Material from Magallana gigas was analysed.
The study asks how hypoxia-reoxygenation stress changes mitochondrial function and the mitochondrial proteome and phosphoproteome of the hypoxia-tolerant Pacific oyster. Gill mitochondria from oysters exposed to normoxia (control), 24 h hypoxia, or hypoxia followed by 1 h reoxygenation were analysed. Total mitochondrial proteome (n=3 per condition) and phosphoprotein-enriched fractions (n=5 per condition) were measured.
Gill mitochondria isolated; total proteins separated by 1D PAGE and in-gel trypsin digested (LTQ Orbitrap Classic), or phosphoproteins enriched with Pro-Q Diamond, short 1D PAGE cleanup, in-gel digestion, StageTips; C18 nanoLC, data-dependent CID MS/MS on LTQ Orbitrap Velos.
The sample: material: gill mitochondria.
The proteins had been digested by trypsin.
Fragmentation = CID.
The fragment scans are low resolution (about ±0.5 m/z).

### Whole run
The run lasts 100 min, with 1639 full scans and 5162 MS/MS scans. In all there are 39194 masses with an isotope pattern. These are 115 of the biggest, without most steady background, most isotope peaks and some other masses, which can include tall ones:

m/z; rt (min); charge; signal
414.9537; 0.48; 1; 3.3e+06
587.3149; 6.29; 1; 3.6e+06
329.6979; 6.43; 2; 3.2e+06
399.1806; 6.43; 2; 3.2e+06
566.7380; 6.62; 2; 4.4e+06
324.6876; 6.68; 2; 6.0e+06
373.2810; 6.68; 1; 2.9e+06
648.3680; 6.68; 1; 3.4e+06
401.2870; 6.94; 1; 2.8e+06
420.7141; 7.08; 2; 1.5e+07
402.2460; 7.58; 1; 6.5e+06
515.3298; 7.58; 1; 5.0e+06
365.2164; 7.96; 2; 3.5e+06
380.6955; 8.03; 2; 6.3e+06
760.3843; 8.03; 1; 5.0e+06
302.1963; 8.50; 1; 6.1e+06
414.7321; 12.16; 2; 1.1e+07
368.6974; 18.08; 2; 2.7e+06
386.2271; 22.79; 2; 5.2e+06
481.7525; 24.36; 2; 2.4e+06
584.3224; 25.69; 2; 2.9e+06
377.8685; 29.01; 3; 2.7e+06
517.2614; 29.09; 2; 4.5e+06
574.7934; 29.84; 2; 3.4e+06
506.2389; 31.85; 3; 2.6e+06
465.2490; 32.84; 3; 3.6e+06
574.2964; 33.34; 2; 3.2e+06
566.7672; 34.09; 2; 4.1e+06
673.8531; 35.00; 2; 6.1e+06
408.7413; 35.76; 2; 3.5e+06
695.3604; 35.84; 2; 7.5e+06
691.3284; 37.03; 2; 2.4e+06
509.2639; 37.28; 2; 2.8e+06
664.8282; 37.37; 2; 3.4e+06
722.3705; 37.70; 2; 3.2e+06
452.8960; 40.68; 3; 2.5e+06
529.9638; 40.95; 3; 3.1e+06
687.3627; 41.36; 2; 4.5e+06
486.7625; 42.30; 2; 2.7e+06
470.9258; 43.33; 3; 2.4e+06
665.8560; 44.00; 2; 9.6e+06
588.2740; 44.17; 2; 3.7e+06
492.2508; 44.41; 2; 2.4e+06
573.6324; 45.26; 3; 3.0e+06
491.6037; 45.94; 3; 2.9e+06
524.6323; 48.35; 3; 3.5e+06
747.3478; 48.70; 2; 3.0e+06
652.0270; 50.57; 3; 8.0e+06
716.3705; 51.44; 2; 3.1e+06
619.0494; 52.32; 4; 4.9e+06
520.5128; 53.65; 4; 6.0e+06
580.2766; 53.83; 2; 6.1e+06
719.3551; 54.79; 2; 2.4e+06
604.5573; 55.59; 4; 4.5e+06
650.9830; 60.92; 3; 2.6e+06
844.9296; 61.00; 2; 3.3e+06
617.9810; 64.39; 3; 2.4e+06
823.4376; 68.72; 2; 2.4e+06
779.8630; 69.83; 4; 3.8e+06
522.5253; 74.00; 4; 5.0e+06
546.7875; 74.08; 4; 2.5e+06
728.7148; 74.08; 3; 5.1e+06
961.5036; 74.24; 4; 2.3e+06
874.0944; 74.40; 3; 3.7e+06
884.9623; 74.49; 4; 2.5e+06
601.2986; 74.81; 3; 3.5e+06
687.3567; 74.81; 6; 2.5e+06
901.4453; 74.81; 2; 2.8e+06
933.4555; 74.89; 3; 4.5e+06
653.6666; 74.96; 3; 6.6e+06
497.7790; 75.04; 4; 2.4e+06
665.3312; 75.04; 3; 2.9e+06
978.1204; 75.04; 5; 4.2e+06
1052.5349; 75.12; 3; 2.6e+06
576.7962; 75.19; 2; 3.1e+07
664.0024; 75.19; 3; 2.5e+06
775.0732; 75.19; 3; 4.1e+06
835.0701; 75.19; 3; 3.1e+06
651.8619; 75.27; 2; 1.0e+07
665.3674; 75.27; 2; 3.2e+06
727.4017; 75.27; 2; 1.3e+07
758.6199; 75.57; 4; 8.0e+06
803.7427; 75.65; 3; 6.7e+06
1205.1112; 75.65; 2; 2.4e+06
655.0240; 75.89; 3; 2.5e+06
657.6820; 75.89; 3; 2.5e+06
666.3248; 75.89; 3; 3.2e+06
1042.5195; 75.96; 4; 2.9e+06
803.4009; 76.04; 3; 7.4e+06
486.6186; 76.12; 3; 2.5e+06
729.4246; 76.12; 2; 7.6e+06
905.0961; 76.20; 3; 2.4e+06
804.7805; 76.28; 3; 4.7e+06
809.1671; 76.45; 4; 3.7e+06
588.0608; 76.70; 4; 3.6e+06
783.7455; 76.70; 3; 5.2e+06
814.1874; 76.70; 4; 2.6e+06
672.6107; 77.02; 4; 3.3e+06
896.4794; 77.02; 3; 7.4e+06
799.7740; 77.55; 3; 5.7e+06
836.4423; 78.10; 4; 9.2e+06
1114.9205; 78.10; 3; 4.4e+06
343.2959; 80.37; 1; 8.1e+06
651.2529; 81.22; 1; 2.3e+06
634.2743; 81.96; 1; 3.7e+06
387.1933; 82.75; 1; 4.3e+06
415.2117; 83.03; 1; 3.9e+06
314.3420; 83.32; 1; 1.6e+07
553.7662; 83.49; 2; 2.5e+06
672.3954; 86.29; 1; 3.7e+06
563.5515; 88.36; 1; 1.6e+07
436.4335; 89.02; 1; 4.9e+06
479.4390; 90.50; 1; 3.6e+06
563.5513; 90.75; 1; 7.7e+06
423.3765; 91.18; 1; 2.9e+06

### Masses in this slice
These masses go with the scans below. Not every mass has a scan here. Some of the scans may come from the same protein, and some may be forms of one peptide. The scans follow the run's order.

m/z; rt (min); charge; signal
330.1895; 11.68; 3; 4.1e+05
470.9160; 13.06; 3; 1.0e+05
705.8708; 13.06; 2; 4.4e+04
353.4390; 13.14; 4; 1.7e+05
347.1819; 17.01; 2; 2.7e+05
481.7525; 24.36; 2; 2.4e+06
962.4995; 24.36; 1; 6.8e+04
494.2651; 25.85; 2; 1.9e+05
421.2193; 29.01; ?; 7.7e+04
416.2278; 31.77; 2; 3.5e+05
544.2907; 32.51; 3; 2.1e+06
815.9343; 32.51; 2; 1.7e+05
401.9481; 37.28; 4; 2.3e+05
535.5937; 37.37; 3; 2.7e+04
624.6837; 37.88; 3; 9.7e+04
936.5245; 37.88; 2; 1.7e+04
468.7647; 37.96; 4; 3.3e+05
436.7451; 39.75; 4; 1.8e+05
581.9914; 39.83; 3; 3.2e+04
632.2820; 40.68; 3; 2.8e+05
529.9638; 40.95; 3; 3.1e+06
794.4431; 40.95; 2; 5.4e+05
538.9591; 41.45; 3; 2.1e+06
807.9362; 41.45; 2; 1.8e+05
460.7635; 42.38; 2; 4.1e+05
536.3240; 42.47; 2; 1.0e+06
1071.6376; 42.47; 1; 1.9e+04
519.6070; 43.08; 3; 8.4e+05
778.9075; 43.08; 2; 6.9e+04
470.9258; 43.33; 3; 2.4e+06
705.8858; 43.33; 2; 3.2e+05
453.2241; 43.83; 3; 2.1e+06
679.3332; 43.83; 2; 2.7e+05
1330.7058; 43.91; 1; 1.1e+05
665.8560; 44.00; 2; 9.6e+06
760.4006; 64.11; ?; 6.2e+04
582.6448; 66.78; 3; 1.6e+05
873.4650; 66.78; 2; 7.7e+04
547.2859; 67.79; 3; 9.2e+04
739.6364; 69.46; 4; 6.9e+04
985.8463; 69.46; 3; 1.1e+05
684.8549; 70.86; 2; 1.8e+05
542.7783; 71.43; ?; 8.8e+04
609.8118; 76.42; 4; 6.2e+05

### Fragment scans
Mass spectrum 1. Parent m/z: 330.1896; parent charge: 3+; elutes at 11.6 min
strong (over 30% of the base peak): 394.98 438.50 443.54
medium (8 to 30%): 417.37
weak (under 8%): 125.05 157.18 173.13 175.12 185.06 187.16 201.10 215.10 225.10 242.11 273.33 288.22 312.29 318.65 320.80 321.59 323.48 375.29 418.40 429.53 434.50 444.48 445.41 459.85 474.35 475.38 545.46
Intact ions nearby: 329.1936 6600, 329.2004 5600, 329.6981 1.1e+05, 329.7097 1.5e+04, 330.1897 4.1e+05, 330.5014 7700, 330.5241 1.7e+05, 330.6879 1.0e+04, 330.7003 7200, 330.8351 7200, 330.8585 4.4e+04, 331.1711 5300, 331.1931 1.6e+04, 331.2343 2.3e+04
Marked peaks: 394.98 [y6++]; 438.50 [y7++]; 201.10 [b2]; 288.22 [b3]; 417.37 [b4]; 545.46 [b5]; 273.33 [b5++]; 320.80 [b6-H2O++]; 173.13 [a2]; 418.40 [b4 isotope]
Proposed sequence: (+42.01)-ASSEKIRR
How sure: 0.99
Source protein: Uncharacterized protein (A0A8W8LVD4, Magallana gigas)

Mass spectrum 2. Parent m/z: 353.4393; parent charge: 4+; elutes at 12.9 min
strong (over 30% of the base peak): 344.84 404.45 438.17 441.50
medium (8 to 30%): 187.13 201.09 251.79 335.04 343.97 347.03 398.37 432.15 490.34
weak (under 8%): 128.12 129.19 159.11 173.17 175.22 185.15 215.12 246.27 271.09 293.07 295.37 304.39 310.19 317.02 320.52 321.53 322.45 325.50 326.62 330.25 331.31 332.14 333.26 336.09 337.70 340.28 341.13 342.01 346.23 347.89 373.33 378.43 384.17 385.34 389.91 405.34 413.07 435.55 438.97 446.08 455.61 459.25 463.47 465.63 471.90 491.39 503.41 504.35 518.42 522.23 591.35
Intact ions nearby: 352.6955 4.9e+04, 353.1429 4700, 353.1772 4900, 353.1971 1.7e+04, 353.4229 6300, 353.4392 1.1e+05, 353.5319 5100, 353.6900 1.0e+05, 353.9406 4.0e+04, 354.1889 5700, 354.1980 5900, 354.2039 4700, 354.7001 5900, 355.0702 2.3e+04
Marked peaks: 251.79 [y4++]; 347.03 [y9+++]; 404.45 [y11+++]; 438.17 [y12+++]; 201.09 [b2]; 187.13 [b4++]; 398.37 [y11-H2O+++]; 173.17 [a2]
Proposed sequence: VTGDLTGKHPTER
How sure: 0.99
Source protein: Metabotropic glutamate receptor 2 (CGI_10007225, K1QQK5, Magallana gigas)

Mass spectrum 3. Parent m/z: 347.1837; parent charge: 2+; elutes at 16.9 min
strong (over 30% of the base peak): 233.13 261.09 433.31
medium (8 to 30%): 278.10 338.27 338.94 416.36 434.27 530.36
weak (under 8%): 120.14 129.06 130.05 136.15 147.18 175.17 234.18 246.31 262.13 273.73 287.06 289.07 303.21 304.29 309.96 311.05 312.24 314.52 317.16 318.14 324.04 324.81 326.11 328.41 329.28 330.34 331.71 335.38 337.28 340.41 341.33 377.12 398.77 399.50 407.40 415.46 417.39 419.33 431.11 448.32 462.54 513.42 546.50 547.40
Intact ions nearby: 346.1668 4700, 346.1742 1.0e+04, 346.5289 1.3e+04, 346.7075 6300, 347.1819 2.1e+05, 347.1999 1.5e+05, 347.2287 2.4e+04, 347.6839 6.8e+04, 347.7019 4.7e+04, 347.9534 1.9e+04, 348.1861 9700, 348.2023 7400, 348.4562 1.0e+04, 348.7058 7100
Marked peaks: nothing assigned
Proposed sequence: no peptide assigned

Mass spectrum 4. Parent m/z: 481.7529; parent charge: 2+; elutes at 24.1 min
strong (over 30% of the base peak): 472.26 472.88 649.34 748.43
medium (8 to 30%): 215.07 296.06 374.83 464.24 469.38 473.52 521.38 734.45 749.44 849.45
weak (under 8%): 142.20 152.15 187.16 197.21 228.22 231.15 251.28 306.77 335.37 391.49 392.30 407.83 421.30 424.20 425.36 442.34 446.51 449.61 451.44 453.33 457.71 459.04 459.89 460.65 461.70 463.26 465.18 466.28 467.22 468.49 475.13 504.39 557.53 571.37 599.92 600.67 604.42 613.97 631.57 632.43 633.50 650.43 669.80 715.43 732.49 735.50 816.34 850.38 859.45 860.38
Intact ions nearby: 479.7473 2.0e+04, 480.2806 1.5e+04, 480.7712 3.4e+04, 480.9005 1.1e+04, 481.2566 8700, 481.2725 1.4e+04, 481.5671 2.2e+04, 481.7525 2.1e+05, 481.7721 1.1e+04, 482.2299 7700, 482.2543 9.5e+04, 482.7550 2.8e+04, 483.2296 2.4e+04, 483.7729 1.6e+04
Marked peaks: 335.37 [y3]; 392.30 [y4]; 521.38 [y5]; 649.34 [y6]; 748.43 [y7]; 374.83 [y7++]; 849.45 [y8]; 215.07 [b2]; 442.34 [b4]; 571.37 [b5]; 197.21 [b2-H2O]; 187.16 [a2]; 472.88 [parent-H2O++]; 650.43 [y6 isotope]; 749.44 [y7 isotope]; 850.38 [y8 isotope]
Proposed sequence: LTVQEGGMK
How sure: 0.99
Source protein: Phosphate carrier protein, mitochondrial (CGI_10012871, K1QYT5, Magallana gigas)

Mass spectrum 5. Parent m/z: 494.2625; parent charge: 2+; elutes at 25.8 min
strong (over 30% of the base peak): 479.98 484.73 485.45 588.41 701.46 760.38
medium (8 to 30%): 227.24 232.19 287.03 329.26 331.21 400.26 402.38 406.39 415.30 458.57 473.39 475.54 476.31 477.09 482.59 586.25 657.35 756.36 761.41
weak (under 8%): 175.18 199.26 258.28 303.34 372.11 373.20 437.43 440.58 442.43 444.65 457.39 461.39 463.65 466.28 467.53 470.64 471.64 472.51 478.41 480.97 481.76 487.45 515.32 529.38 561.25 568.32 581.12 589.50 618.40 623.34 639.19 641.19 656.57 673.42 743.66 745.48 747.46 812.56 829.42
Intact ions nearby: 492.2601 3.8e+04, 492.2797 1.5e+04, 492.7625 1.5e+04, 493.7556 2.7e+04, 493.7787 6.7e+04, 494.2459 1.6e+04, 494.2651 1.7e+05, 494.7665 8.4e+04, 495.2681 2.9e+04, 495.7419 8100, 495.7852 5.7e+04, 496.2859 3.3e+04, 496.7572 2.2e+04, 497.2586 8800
Marked peaks: 175.18 [y1]; 232.19 [y2]; 331.21 [y3]; 402.38 [y4]; 473.39 [y5]; 588.41 [y6]; 701.46 [y7]; 829.42 [y8]; 415.30 [y8++]; 287.03 [b3]; 400.26 [b4]; 515.32 [b5]; 586.25 [b6]; 657.35 [b7]; 756.36 [b8]; 406.39 [y8-H2O++]; 568.32 [b6-H2O]; 485.45 [parent-H2O++]; 589.50 [y6 isotope]
Proposed sequence: ASQIDAAVGR
How sure: 0.99
Source protein: Laminin subunit alpha (CGI_10026821, K1R0Q6, Magallana gigas)

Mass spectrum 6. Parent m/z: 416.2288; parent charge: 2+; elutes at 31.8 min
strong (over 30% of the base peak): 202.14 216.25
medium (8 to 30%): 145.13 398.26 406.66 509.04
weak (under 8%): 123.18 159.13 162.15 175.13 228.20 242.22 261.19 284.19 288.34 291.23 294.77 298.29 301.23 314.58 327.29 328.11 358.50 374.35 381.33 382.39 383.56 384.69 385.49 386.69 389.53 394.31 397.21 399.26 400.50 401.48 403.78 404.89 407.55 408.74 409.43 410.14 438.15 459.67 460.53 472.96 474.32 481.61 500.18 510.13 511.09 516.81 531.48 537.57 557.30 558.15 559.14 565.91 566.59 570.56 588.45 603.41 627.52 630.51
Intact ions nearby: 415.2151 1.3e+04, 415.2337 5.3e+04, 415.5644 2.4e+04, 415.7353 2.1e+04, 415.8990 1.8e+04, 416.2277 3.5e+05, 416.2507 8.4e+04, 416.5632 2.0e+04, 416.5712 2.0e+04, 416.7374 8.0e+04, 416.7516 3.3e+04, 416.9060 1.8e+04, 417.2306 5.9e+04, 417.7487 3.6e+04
Marked peaks: nothing assigned
Proposed sequence: unassigned

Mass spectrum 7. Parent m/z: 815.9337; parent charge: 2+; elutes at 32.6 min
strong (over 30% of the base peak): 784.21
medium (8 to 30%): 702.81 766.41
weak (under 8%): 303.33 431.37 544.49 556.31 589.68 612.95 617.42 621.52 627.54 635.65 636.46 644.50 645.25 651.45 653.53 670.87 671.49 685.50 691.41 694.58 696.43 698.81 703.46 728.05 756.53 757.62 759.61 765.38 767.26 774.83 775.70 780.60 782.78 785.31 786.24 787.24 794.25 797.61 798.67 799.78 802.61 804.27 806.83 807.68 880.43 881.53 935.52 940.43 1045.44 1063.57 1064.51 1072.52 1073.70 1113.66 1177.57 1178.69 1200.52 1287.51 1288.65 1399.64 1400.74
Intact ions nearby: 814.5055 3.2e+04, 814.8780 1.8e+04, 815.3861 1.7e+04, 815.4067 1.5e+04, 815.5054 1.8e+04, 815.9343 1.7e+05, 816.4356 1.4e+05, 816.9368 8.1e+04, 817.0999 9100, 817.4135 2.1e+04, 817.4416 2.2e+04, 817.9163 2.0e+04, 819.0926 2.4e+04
Marked peaks: 303.33 [y3]; 431.37 [y4]; 691.41 [y6]; 935.52 [y8]; 1063.57 [y9]; 1177.57 [y10]; 653.53 [y11++]; 702.81 [y12++]; 644.50 [y11-H2O++]; 1064.51 [y9 isotope]; 1178.69 [y10 isotope]
Proposed sequence: LLVQNQDEM(+15.99)LKAGR
How sure: 0.99
Source protein: ADP/ATP translocase (CGI_10025401, K1R0Y9, Magallana gigas)

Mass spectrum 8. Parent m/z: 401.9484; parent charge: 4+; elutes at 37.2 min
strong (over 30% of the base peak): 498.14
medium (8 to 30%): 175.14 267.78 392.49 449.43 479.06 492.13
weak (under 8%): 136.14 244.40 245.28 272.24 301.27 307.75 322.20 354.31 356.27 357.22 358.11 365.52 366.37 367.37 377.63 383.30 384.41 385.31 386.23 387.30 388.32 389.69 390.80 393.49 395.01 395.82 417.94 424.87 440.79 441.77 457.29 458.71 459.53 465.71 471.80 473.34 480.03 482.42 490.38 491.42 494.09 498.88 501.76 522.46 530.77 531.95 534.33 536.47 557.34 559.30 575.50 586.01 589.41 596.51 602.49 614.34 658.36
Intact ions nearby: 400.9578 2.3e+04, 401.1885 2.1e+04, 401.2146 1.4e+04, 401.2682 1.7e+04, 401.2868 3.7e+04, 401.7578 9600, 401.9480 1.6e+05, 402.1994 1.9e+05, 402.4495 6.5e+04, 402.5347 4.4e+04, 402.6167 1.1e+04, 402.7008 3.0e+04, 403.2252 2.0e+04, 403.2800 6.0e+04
Marked peaks: 175.14 [y1]; 322.20 [y2]; 267.78 [y4++]; 417.94 [y6++]; 482.42 [y7++]; 479.06 [y11+++]; 498.14 [y12+++]; 536.47 [b9++]; 492.13 [y12-H2O+++]
Proposed sequence: IGDKEVEYHPDFR
How sure: 0.99
Source protein: Dynein beta chain, ciliary (CGI_10005381, K1PAG1, Magallana gigas)

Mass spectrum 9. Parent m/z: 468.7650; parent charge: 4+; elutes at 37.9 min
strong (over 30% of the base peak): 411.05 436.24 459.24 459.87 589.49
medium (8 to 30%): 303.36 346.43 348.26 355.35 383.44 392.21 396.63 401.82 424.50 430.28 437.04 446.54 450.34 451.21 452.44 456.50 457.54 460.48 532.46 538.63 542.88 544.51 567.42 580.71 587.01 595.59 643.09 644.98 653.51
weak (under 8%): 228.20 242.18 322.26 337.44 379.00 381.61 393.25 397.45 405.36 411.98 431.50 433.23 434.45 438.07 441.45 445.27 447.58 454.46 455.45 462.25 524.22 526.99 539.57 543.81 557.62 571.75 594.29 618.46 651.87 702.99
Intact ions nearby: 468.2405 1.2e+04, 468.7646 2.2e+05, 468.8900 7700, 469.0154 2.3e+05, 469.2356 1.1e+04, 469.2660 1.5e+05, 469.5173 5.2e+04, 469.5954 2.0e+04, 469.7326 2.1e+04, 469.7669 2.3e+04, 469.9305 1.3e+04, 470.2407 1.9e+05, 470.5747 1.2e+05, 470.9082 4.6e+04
Compared with scan 7, this peptide measures about 241.18 Da heavier. Recurring here: that scan's y3, y11++ and y12++.
Marked peaks: 303.36 [y3]; 346.43 [y6++]; 411.05 [y7++]; 532.46 [y9++]; 589.49 [y10++]; 653.51 [y11++]; 436.24 [y11+++]; 702.99 [y12++]; 242.18 [b2]; 355.35 [b3]; 567.42 [b5]; 348.26 [b6++]; 459.24 [y8-H2O++]; 450.34 [b4-H2O]; 544.51 [y5 or y14+++]
Proposed sequence: IKLLVQNQDEM(+15.99)LKAGR
How sure: 0.99
Source protein: ADP/ATP translocase (CGI_10025401, K1R0Y9, Magallana gigas)

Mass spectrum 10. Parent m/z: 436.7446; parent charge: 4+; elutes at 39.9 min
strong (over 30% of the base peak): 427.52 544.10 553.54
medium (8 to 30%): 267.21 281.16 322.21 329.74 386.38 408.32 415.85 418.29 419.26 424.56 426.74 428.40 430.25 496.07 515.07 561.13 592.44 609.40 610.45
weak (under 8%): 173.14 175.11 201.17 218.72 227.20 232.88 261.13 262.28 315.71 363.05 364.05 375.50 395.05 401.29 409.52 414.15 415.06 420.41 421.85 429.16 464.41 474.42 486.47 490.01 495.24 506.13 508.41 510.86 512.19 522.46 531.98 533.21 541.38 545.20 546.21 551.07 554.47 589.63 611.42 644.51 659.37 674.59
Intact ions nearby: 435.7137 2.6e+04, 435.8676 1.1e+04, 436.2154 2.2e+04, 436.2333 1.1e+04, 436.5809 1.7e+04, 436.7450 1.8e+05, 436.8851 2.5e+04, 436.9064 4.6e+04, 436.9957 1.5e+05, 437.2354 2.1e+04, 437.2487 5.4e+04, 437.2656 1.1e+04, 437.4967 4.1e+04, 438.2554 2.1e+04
Marked peaks: 175.11 [y1]; 544.10 [y9++]; 592.44 [y10++]; 427.52 [y11+++]; 464.41 [b4]; 281.16 [b5++]; 329.74 [b6++]
Proposed sequence: LPRPPPPEMPESLKR
How sure: 0.98
Source protein: Phosphate carrier protein, mitochondrial (CGI_10012871, K1QYT5, Magallana gigas)

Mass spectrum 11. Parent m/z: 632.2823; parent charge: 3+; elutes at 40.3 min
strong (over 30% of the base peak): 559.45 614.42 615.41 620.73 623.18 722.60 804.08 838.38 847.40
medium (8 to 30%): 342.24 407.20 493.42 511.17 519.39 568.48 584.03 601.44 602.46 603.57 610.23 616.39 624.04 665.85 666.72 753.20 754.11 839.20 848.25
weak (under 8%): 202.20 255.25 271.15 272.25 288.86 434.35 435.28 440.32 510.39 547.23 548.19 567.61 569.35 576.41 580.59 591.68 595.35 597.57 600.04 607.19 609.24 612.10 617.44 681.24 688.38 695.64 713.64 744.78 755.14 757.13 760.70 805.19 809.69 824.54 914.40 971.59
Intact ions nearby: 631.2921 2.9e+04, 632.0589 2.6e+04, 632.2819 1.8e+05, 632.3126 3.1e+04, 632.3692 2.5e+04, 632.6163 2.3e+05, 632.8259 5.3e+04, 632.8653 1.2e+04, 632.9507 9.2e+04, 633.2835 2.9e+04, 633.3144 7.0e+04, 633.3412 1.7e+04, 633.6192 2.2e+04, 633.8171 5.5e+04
Marked peaks: 493.42 [y9++]; 601.44 [y11++]; 665.85 [y12++]; 722.60 [y13++]; 804.08 [y14++]; 847.40 [y15++]; 202.20 [b2]; 620.73 [b11++]; 271.15 [b3-H2O]; 547.23 [b5-H2O]; 548.19 [b5-NH3]
Proposed sequence: SNSYLETDIDTAHKN(+0.98)GE
How sure: 0.75
Source protein: Neurogenic locus Notch protein (CGI_10004834, K1S0U1, Magallana gigas), if the peptide is right

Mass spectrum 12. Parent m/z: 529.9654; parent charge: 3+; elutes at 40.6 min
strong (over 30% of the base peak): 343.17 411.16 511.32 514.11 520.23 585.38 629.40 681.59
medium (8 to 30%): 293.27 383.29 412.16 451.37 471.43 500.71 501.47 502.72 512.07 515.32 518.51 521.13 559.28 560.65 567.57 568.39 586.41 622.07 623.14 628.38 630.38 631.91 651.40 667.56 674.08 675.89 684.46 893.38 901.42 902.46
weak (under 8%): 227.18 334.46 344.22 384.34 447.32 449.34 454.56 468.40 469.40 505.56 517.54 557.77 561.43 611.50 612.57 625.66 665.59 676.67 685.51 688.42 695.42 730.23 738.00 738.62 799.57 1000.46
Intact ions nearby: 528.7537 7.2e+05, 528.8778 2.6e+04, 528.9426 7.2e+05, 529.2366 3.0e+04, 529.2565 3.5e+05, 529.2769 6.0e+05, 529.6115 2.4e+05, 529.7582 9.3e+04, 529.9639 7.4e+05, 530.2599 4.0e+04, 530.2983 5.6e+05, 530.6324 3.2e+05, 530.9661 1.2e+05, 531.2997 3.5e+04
Relative to scan 9, the neutral mass is about 284.16 Da lighter. Recurring here: that scan's b5. Moved by the same mass, divided by the ion's charge: that scan's y10++ to 447.32 (y7++ here), y11++ to 511.32 (y8++ here), y12++ to 560.65 (y9++ here).
Marked peaks: 651.40 [y5]; 893.38 [y7]; 447.32 [y7++]; 511.32 [y8++]; 560.65 [y9++]; 674.08 [y11++]; 738.00 [y12++]; 468.40 [b4]; 567.57 [b5]; 695.42 [b6]; 469.40 [b8++]; 451.37 [b4-NH3]
Proposed sequence: IKLLVQNQDEM(+15.99)LK
How sure: 0.90
Source protein: ADP/ATP translocase (CGI_10025401, K1R0Y9, Magallana gigas)

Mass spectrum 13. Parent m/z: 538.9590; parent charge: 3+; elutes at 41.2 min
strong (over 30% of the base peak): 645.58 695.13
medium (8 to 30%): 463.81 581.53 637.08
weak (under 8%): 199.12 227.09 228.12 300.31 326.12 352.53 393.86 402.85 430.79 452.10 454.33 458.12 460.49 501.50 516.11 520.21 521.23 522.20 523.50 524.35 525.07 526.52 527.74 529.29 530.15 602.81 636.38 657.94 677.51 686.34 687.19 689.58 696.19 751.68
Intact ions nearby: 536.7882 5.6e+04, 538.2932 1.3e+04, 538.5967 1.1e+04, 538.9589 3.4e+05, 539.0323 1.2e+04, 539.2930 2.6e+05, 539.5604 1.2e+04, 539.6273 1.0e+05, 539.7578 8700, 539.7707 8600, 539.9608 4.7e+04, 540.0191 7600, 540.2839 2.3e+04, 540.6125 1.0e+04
Marked peaks: 402.85 [y7++]; 460.49 [y8++]; 524.35 [y9++]; 581.53 [y10++]; 645.58 [y11++]; 695.13 [y12++]; 463.81 [y12+++]; 227.09 [b2]; 636.38 [y11-H2O++]; 637.08 [y11-NH3++]; 199.12 [a2]
Proposed sequence: LLVQNQDEMLKAGR
How sure: 0.99
Source protein: ADP/ATP translocase (CGI_10025401, K1R0Y9, Magallana gigas)

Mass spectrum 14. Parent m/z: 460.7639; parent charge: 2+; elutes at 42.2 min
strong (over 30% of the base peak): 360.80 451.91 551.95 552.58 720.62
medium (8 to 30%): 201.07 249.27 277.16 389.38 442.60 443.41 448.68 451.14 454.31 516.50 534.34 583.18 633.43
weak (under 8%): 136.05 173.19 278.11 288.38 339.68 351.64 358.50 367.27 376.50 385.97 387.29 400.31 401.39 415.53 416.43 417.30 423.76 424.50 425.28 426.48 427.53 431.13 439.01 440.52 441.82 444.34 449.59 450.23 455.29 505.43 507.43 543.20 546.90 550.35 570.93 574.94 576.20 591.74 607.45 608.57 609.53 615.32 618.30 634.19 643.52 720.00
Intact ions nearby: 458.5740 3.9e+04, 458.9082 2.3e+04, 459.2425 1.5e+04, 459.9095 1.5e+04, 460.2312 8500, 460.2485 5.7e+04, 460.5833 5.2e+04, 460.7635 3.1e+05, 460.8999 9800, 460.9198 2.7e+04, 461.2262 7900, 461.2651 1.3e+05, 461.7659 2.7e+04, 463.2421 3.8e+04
Marked peaks: nothing assigned
Proposed sequence: no peptide assigned

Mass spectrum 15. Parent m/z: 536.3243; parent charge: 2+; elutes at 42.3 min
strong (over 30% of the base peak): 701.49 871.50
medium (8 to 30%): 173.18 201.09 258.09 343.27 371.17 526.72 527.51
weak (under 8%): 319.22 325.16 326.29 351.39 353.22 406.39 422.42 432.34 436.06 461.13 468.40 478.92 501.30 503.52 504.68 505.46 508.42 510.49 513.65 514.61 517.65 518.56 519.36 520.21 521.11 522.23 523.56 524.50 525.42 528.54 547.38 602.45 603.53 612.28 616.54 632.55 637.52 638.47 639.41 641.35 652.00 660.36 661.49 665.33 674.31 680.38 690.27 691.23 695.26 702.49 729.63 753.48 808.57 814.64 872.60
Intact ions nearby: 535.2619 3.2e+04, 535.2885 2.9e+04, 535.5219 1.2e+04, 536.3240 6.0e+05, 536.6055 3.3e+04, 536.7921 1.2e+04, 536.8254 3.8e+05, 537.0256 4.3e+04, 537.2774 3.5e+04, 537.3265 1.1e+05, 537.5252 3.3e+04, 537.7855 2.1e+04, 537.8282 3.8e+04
Marked peaks: 319.22 [y3]; 432.34 [y4]; 701.49 [y7]; 871.50 [y9]; 201.09 [b2]; 258.09 [b3]; 371.17 [b4]; 353.22 [b4-H2O]; 173.18 [a2]; 343.27 [a4]; 527.51 [parent-H2O++]; 702.49 [y7 isotope]; 872.60 [y9 isotope]
Proposed sequence: TVGLPTAIATK
How sure: 0.99
Source protein: Alpha-aminoadipic semialdehyde synthase, mitochondrial (CGI_10022642, K1Q1Q9, Magallana gigas)

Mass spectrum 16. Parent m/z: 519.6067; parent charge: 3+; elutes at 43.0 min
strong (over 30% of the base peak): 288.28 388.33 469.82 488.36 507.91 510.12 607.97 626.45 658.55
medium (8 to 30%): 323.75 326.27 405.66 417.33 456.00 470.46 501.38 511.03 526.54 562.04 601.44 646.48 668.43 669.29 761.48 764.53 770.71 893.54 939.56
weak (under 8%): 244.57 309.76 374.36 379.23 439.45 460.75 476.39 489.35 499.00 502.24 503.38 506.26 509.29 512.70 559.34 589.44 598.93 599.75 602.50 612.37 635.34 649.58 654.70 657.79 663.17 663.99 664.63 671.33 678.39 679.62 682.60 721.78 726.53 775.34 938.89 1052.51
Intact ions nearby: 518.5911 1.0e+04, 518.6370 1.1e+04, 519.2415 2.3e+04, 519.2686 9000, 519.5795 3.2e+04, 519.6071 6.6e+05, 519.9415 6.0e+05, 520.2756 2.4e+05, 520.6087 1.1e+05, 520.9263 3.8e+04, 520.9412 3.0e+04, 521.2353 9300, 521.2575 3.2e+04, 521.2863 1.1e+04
Marked peaks: 288.28 [y2]; 417.33 [y3]; 488.36 [y4]; 601.44 [y5]; 764.53 [y6]; 893.54 [y7]; 559.34 [y9++]; 607.97 [y10++]; 405.66 [y10+++]; 658.55 [y11++]; 635.34 [b11++]; 326.27 [b3-NH3]; 646.48 [b6-H2O]; 323.75 [b6-H2O++]; 388.33 [b7-H2O++]; 469.82 [b8-H2O++]; 526.54 [b9-H2O++]; 562.04 [b10-H2O++]; 626.45 [b11-H2O++]; 489.35 [y4 isotope]; 602.50 [y5 isotope]
Proposed sequence: QLTPSHEYIAELR
How sure: 0.99
Source protein: Alpha-aminoadipic semialdehyde synthase, mitochondrial (CGI_10022642, K1Q1Q9, Magallana gigas)

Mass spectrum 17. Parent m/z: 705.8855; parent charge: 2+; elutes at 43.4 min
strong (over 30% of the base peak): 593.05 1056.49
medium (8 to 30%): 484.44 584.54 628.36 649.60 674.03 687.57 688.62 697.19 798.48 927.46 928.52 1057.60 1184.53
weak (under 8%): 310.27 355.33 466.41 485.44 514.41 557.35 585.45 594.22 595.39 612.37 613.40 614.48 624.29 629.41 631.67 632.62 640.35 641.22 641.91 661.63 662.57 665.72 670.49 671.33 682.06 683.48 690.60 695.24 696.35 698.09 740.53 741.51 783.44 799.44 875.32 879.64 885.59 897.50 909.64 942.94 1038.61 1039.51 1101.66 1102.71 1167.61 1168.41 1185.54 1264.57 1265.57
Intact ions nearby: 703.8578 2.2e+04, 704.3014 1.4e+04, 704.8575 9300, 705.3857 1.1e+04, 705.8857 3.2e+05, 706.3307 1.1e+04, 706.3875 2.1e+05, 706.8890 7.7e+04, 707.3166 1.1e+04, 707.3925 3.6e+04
Marked peaks: 310.27 [y2]; 514.41 [y4]; 628.36 [y5]; 741.51 [y6]; 798.48 [y7]; 927.46 [y8]; 1056.49 [y9]; 1184.53 [y10]; 593.05 [y10++]; 649.60 [y11++]; 355.33 [b3]; 484.44 [b4]; 613.40 [b5]; 670.49 [b6]; 783.44 [b7]; 897.50 [b8]; 1101.66 [b10]; 1264.57 [b11]; 909.64 [y8-H2O]; 1038.61 [y9-H2O]; 466.41 [b4-H2O]; 697.19 [parent-H2O++]; 485.44 [b4 isotope]; 614.48 [b5 isotope]; 629.41 [y5 isotope]; 671.33 [b6 isotope]; 799.44 [y7 isotope]; 928.52 [y8 isotope]; 1057.60 [y9 isotope]; 1102.71 [b10 isotope]; 1185.54 [y10 isotope]; 1265.57 [b11 isotope]
Proposed sequence: ILKEEGINGFYK
How sure: 0.99
Source protein: Phosphate carrier protein, mitochondrial (CGI_10012871, K1QYT5, Magallana gigas)

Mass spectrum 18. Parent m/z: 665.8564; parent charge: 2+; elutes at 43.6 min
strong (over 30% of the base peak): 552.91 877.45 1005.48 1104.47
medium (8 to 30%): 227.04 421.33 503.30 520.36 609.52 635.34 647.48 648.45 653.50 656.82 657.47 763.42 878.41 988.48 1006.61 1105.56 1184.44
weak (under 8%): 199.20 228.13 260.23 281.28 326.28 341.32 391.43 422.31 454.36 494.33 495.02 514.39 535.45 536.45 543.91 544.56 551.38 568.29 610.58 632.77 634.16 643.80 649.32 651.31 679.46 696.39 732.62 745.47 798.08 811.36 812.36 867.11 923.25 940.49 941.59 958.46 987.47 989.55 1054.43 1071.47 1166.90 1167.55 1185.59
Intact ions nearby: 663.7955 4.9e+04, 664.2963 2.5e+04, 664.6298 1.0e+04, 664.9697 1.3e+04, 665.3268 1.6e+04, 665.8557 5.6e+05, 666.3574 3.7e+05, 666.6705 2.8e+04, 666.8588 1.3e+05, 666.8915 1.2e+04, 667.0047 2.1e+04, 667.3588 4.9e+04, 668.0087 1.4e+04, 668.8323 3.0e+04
Relative to scan 7, the neutral mass is about 300.15 Da lighter. Moved by the same mass, divided by the ion's charge: scan 7's y6 to 391.43 (y3 here), y8 to 635.34 (y5 here), y9 to 763.42 (y6 here), y10 to 877.45 (y7 here), y12++ to 552.91 (y9++ here).
Marked peaks: 260.23 [y2]; 391.43 [y3]; 520.36 [y4]; 635.34 [y5]; 763.42 [y6]; 877.45 [y7]; 1005.48 [y8]; 1104.47 [y9]; 552.91 [y9++]; 609.52 [y10++]; 227.04 [b2]; 326.28 [b3]; 454.36 [b4]; 568.29 [b5]; 696.39 [b6]; 811.36 [b7]; 940.49 [b8]; 1071.47 [b9]; 1184.44 [b10]; 745.47 [y6-H2O]; 987.47 [y8-H2O]; 988.48 [y8-NH3]; 551.38 [b5-NH3]; 679.46 [b6-NH3]; 1054.43 [b9-NH3]; 1167.55 [b10-NH3]; 199.20 [a2]; 503.30 [y4-NH3 or y8++]; 656.82 [parent-H2O++]; 812.36 [b7 isotope]; 878.41 [y7 isotope]; 941.59 [b8 isotope]; 989.55 [y8-NH3 isotope]; 1006.61 [y8 isotope]; 1105.56 [y9 isotope]; 1185.59 [b10 isotope]
Proposed sequence: LLVQNQDEMLK
How sure: 0.99
Source protein: ADP/ATP translocase (CGI_10025401, K1R0Y9, Magallana gigas)

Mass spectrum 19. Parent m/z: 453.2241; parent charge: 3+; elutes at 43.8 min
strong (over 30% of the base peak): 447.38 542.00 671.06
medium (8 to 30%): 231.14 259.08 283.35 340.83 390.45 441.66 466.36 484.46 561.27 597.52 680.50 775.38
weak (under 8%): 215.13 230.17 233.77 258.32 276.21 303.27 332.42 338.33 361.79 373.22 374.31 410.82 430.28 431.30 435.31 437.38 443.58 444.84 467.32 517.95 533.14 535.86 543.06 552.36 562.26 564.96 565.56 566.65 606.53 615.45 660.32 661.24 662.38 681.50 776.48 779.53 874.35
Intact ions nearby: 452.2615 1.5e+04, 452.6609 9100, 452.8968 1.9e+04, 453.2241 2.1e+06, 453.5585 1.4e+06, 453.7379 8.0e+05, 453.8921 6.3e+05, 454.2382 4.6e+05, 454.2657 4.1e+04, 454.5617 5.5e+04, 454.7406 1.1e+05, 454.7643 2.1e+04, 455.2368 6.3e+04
Marked peaks: 466.36 [y3]; 565.56 [y4]; 283.35 [y4++]; 680.50 [y5]; 340.83 [y5++]; 390.45 [y6++]; 484.46 [y8++]; 542.00 [y9++]; 361.79 [y9+++]; 258.32 [b2-H2O]; 259.08 [b2-NH3]; 373.22 [b3-H2O]; 430.28 [b4-H2O]; 431.30 [b4-NH3]; 561.27 [b5-H2O]; 660.32 [b6-H2O]; 775.38 [b7-H2O]; 597.52 [b10-H2O++]; 374.31 [b3-H2O isotope]; 467.32 [y3 isotope]; 566.65 [y4 isotope]; 661.24 [b6-H2O isotope]; 681.50 [y5 isotope]; 776.48 [b7-H2O isotope]
Proposed sequence: QFN(+0.98)GMVDVYRK
How sure: 0.99
Source protein: ADP/ATP translocase (CGI_10025401, K1R0Y9, Magallana gigas)

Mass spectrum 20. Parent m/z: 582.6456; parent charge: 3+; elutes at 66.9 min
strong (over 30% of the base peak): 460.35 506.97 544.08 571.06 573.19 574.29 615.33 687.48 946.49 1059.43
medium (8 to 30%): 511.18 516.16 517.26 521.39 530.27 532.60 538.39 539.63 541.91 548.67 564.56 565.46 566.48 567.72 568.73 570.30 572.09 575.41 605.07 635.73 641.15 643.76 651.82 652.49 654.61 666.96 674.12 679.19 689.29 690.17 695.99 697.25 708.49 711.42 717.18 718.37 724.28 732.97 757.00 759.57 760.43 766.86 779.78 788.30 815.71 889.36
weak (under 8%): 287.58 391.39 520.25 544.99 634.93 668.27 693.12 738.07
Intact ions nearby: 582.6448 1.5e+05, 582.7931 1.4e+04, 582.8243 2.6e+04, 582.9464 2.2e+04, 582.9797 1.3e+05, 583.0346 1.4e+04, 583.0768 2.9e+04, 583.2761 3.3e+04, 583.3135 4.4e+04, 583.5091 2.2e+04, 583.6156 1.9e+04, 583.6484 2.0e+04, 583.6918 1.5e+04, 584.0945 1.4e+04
Marked peaks: 460.35 [y4]; 574.29 [y5]; 287.58 [y5++]; 687.48 [y6]; 738.07 [y13++]; 788.30 [y14++]; 889.36 [b8]; 946.49 [b9]; 1059.43 [b10]; 530.27 [b10++]; 634.93 [b12-H2O++]; 575.41 [y5 isotope]
Proposed sequence: AVTNNELFGIINPSTR
How sure: 0.90
Source protein: Dynein beta chain, ciliary (CGI_10005381, K1PAG1, Magallana gigas)

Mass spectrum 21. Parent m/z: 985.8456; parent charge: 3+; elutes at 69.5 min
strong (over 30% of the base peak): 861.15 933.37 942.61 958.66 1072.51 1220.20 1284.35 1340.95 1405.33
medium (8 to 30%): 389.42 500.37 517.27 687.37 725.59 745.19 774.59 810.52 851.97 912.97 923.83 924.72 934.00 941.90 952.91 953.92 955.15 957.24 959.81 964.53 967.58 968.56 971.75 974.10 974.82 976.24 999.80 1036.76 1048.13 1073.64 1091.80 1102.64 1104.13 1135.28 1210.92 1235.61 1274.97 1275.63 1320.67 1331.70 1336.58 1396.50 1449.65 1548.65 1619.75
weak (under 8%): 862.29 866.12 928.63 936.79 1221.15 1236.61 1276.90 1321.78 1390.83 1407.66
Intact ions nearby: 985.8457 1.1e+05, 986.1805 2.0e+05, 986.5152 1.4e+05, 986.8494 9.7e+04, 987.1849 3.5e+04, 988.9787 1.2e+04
Marked peaks: 517.27 [y4]; 687.37 [y6]; 958.66 [y9]; 1072.51 [y10]; 1235.61 [y11]; 1336.58 [y12]; 1407.66 [y13]; 1320.67 [b12]; 1449.65 [b13]; 725.59 [b13++]; 1548.65 [b14]; 1619.75 [b15]; 810.52 [b15++]; 861.15 [b16++]; 942.61 [b17++]; 999.80 [b18++]; 1048.13 [b19++]; 1091.80 [b20++]; 1135.28 [b21++]; 1220.20 [b23++]; 1284.35 [b24++]; 1340.95 [b25++]; 1405.33 [b26++]; 866.12 [y16-H2O++]; 974.10 [y18-H2O++]; 1102.64 [b10-H2O]; 851.97 [b16-H2O++]; 933.37 [b17-H2O++]; 1331.70 [b25-H2O++]; 1275.63 [b24-NH3++ or b24-H2O++]; 959.81 [y9 isotope]; 1073.64 [y10 isotope]; 1236.61 [y11 isotope]; 1321.78 [b12 isotope]
Proposed sequence: ILLYDASKSESIEVATYNPSSGLQLEK
How sure: 0.99
Source protein: Metabotropic glutamate receptor 2 (CGI_10007225, K1QQK5, Magallana gigas)

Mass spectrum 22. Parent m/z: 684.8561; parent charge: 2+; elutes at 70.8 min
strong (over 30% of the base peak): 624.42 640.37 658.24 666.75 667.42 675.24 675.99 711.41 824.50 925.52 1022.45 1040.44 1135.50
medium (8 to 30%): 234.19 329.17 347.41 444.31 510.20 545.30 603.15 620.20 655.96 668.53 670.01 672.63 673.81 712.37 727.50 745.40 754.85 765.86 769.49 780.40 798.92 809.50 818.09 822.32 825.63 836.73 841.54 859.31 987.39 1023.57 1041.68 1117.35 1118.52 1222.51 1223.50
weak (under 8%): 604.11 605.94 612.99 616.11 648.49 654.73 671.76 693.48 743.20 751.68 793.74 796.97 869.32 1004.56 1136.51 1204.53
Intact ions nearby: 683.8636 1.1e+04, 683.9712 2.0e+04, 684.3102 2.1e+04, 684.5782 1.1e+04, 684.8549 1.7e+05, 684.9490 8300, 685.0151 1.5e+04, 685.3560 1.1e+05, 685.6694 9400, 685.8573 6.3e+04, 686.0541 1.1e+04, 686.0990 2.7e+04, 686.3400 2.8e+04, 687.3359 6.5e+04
Marked peaks: 234.19 [y2]; 510.20 [y4]; 624.42 [y5]; 711.41 [y6]; 824.50 [y7]; 925.52 [y8]; 1040.44 [y9]; 612.99 [y11++]; 329.17 [b4]; 444.31 [b5]; 545.30 [b6]; 658.24 [b7]; 745.40 [b8]; 859.31 [b9]; 1022.45 [b10]; 1135.50 [b11]; 1222.51 [b12]; 693.48 [y6-H2O]; 640.37 [b7-H2O]; 727.50 [b8-H2O]; 841.54 [b9-H2O]; 1004.56 [b10-H2O]; 1204.53 [b12-H2O]; 347.41 [y3 or y6-H2O++]; 675.99 [parent-H2O++]; 712.37 [y6 isotope]; 825.63 [y7 isotope]; 1023.57 [b10 isotope]; 1223.50 [b12 isotope]
Proposed sequence: GSALDTLSNYLSK
How sure: 0.99
Source protein: a variant or close relative of Alpha-aminoadipic semialdehyde synthase, mitochondrial (CGI_10022642, K1Q1Q9, Magallana gigas)

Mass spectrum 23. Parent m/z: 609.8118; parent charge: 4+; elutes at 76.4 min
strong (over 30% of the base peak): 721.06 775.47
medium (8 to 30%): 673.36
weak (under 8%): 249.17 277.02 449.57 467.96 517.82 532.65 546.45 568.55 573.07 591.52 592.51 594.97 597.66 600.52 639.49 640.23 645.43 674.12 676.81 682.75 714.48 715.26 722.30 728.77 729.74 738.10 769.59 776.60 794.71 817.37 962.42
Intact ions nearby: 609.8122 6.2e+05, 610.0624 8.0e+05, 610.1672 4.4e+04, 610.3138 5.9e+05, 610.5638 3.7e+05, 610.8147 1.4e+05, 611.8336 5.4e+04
Marked peaks: 673.36 [y10++]; 449.57 [y10+++]; 738.10 [y11++]; 639.49 [y15+++]; 775.47 [y18+++]; 277.02 [b2]; 546.45 [b9++]; 249.17 [a2]; 721.06 [y17+++ or b6]
Proposed sequence: IYDEAEKIEPLTIFEHWFR
How sure: 0.99
Source protein: Dynein beta chain, ciliary (CGI_10005381, K1PAG1, Magallana gigas)

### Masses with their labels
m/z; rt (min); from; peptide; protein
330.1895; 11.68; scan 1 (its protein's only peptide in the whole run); (+42.01)-ASSEKIRR; Uncharacterized protein (A0A8W8LVD4) (rests on one peptide)
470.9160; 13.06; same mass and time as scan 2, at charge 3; VTGDLTGKHPTER; Metabotropic glutamate receptor 2 (K1QQK5)
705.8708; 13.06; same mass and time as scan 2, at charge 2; VTGDLTGKHPTER; Metabotropic glutamate receptor 2 (K1QQK5)
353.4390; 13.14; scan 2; VTGDLTGKHPTER; Metabotropic glutamate receptor 2 (K1QQK5)
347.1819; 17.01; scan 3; unassigned; -
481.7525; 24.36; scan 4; LTVQEGGMK; Phosphate carrier protein, mitochondrial (K1QYT5)
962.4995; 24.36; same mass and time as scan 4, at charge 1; LTVQEGGMK; Phosphate carrier protein, mitochondrial (K1QYT5)
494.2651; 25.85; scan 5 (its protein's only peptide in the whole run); ASQIDAAVGR; Laminin subunit alpha (K1R0Q6) (rests on one peptide)
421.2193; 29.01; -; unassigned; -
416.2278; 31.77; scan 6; unassigned; -
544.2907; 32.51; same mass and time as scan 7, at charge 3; LLVQNQDEM(+15.99)LKAGR; ADP/ATP translocase (K1R0Y9)
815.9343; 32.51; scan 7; LLVQNQDEM(+15.99)LKAGR; ADP/ATP translocase (K1R0Y9)
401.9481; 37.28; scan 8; IGDKEVEYHPDFR; Dynein beta chain, ciliary (K1PAG1)
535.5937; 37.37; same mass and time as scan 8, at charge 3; IGDKEVEYHPDFR; Dynein beta chain, ciliary (K1PAG1)
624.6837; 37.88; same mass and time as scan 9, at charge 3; IKLLVQNQDEM(+15.99)LKAGR; ADP/ATP translocase (K1R0Y9)
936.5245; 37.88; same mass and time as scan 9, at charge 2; IKLLVQNQDEM(+15.99)LKAGR; ADP/ATP translocase (K1R0Y9)
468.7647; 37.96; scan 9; IKLLVQNQDEM(+15.99)LKAGR; ADP/ATP translocase (K1R0Y9)
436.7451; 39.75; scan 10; LPRPPPPEMPESLKR; Phosphate carrier protein, mitochondrial (K1QYT5)
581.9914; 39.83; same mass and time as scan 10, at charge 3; LPRPPPPEMPESLKR; Phosphate carrier protein, mitochondrial (K1QYT5)
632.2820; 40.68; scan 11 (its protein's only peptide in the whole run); SNSYLETDIDTAHKN(+0.98)GE (uncertain); Neurogenic locus Notch protein (K1S0U1), if the peptide is right (rests on one peptide)
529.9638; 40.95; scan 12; IKLLVQNQDEM(+15.99)LK; ADP/ATP translocase (K1R0Y9)
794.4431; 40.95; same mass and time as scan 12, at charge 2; IKLLVQNQDEM(+15.99)LK; ADP/ATP translocase (K1R0Y9)
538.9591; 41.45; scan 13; LLVQNQDEMLKAGR; ADP/ATP translocase (K1R0Y9)
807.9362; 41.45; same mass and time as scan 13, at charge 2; LLVQNQDEMLKAGR; ADP/ATP translocase (K1R0Y9)
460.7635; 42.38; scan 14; unassigned; -
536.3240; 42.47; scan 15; TVGLPTAIATK; Alpha-aminoadipic semialdehyde synthase, mitochondrial (K1Q1Q9)
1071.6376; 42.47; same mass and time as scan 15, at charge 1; TVGLPTAIATK; Alpha-aminoadipic semialdehyde synthase, mitochondrial (K1Q1Q9)
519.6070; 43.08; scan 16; QLTPSHEYIAELR; Alpha-aminoadipic semialdehyde synthase, mitochondrial (K1Q1Q9)
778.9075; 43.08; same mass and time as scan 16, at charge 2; QLTPSHEYIAELR; Alpha-aminoadipic semialdehyde synthase, mitochondrial (K1Q1Q9)
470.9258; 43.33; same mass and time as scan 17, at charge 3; ILKEEGINGFYK; Phosphate carrier protein, mitochondrial (K1QYT5)
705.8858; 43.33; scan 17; ILKEEGINGFYK; Phosphate carrier protein, mitochondrial (K1QYT5)
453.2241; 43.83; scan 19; QFN(+0.98)GMVDVYRK; ADP/ATP translocase (K1R0Y9)
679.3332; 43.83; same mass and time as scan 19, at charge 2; QFN(+0.98)GMVDVYRK; ADP/ATP translocase (K1R0Y9)
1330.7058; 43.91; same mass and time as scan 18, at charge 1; LLVQNQDEMLK; ADP/ATP translocase (K1R0Y9)
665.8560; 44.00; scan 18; LLVQNQDEMLK; ADP/ATP translocase (K1R0Y9)
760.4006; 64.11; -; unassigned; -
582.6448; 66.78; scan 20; AVTNNELFGIINPSTR; Dynein beta chain, ciliary (K1PAG1)
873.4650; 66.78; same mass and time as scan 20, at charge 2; AVTNNELFGIINPSTR; Dynein beta chain, ciliary (K1PAG1)
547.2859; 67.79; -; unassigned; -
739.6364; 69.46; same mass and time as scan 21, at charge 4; ILLYDASKSESIEVATYNPSSGLQLEK; Metabotropic glutamate receptor 2 (K1QQK5)
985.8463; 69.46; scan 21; ILLYDASKSESIEVATYNPSSGLQLEK; Metabotropic glutamate receptor 2 (K1QQK5)
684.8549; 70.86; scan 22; GSALDTLSNYLSK; a variant or close relative of Alpha-aminoadipic semialdehyde synthase, mitochondrial (K1Q1Q9)
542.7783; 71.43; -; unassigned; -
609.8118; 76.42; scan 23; IYDEAEKIEPLTIFEHWFR; Dynein beta chain, ciliary (K1PAG1)

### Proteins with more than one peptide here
- Scans 2 and 21: 2 peptides of Metabotropic glutamate receptor 2 (CGI_10007225, K1QQK5, Magallana gigas). These scans cover residues 389-415 and 857-869 of its 916 residues.
- Scans 4, 10 and 17: 3 peptides of Phosphate carrier protein, mitochondrial (CGI_10012871, K1QYT5, Magallana gigas). These scans cover residues 250-258, 348-359 and 483-497 of its 503 residues.
- Scans 7, 9, 12, 13, 18 and 19: 5 peptides of ADP/ATP translocase (CGI_10025401, K1R0Y9, Magallana gigas). These scans cover residues 32-47 and 155-165 of its 306 residues.
- Scans 8, 20 and 23: 3 peptides of Dynein beta chain, ciliary (CGI_10005381, K1PAG1, Magallana gigas). These scans cover residues 1045-1063, 2161-2176 and 3514-3526 of its 4464 residues.
- Scans 15, 16 and 22: 3 peptides of Alpha-aminoadipic semialdehyde synthase, mitochondrial (CGI_10022642, K1Q1Q9, Magallana gigas) or of its close relatives.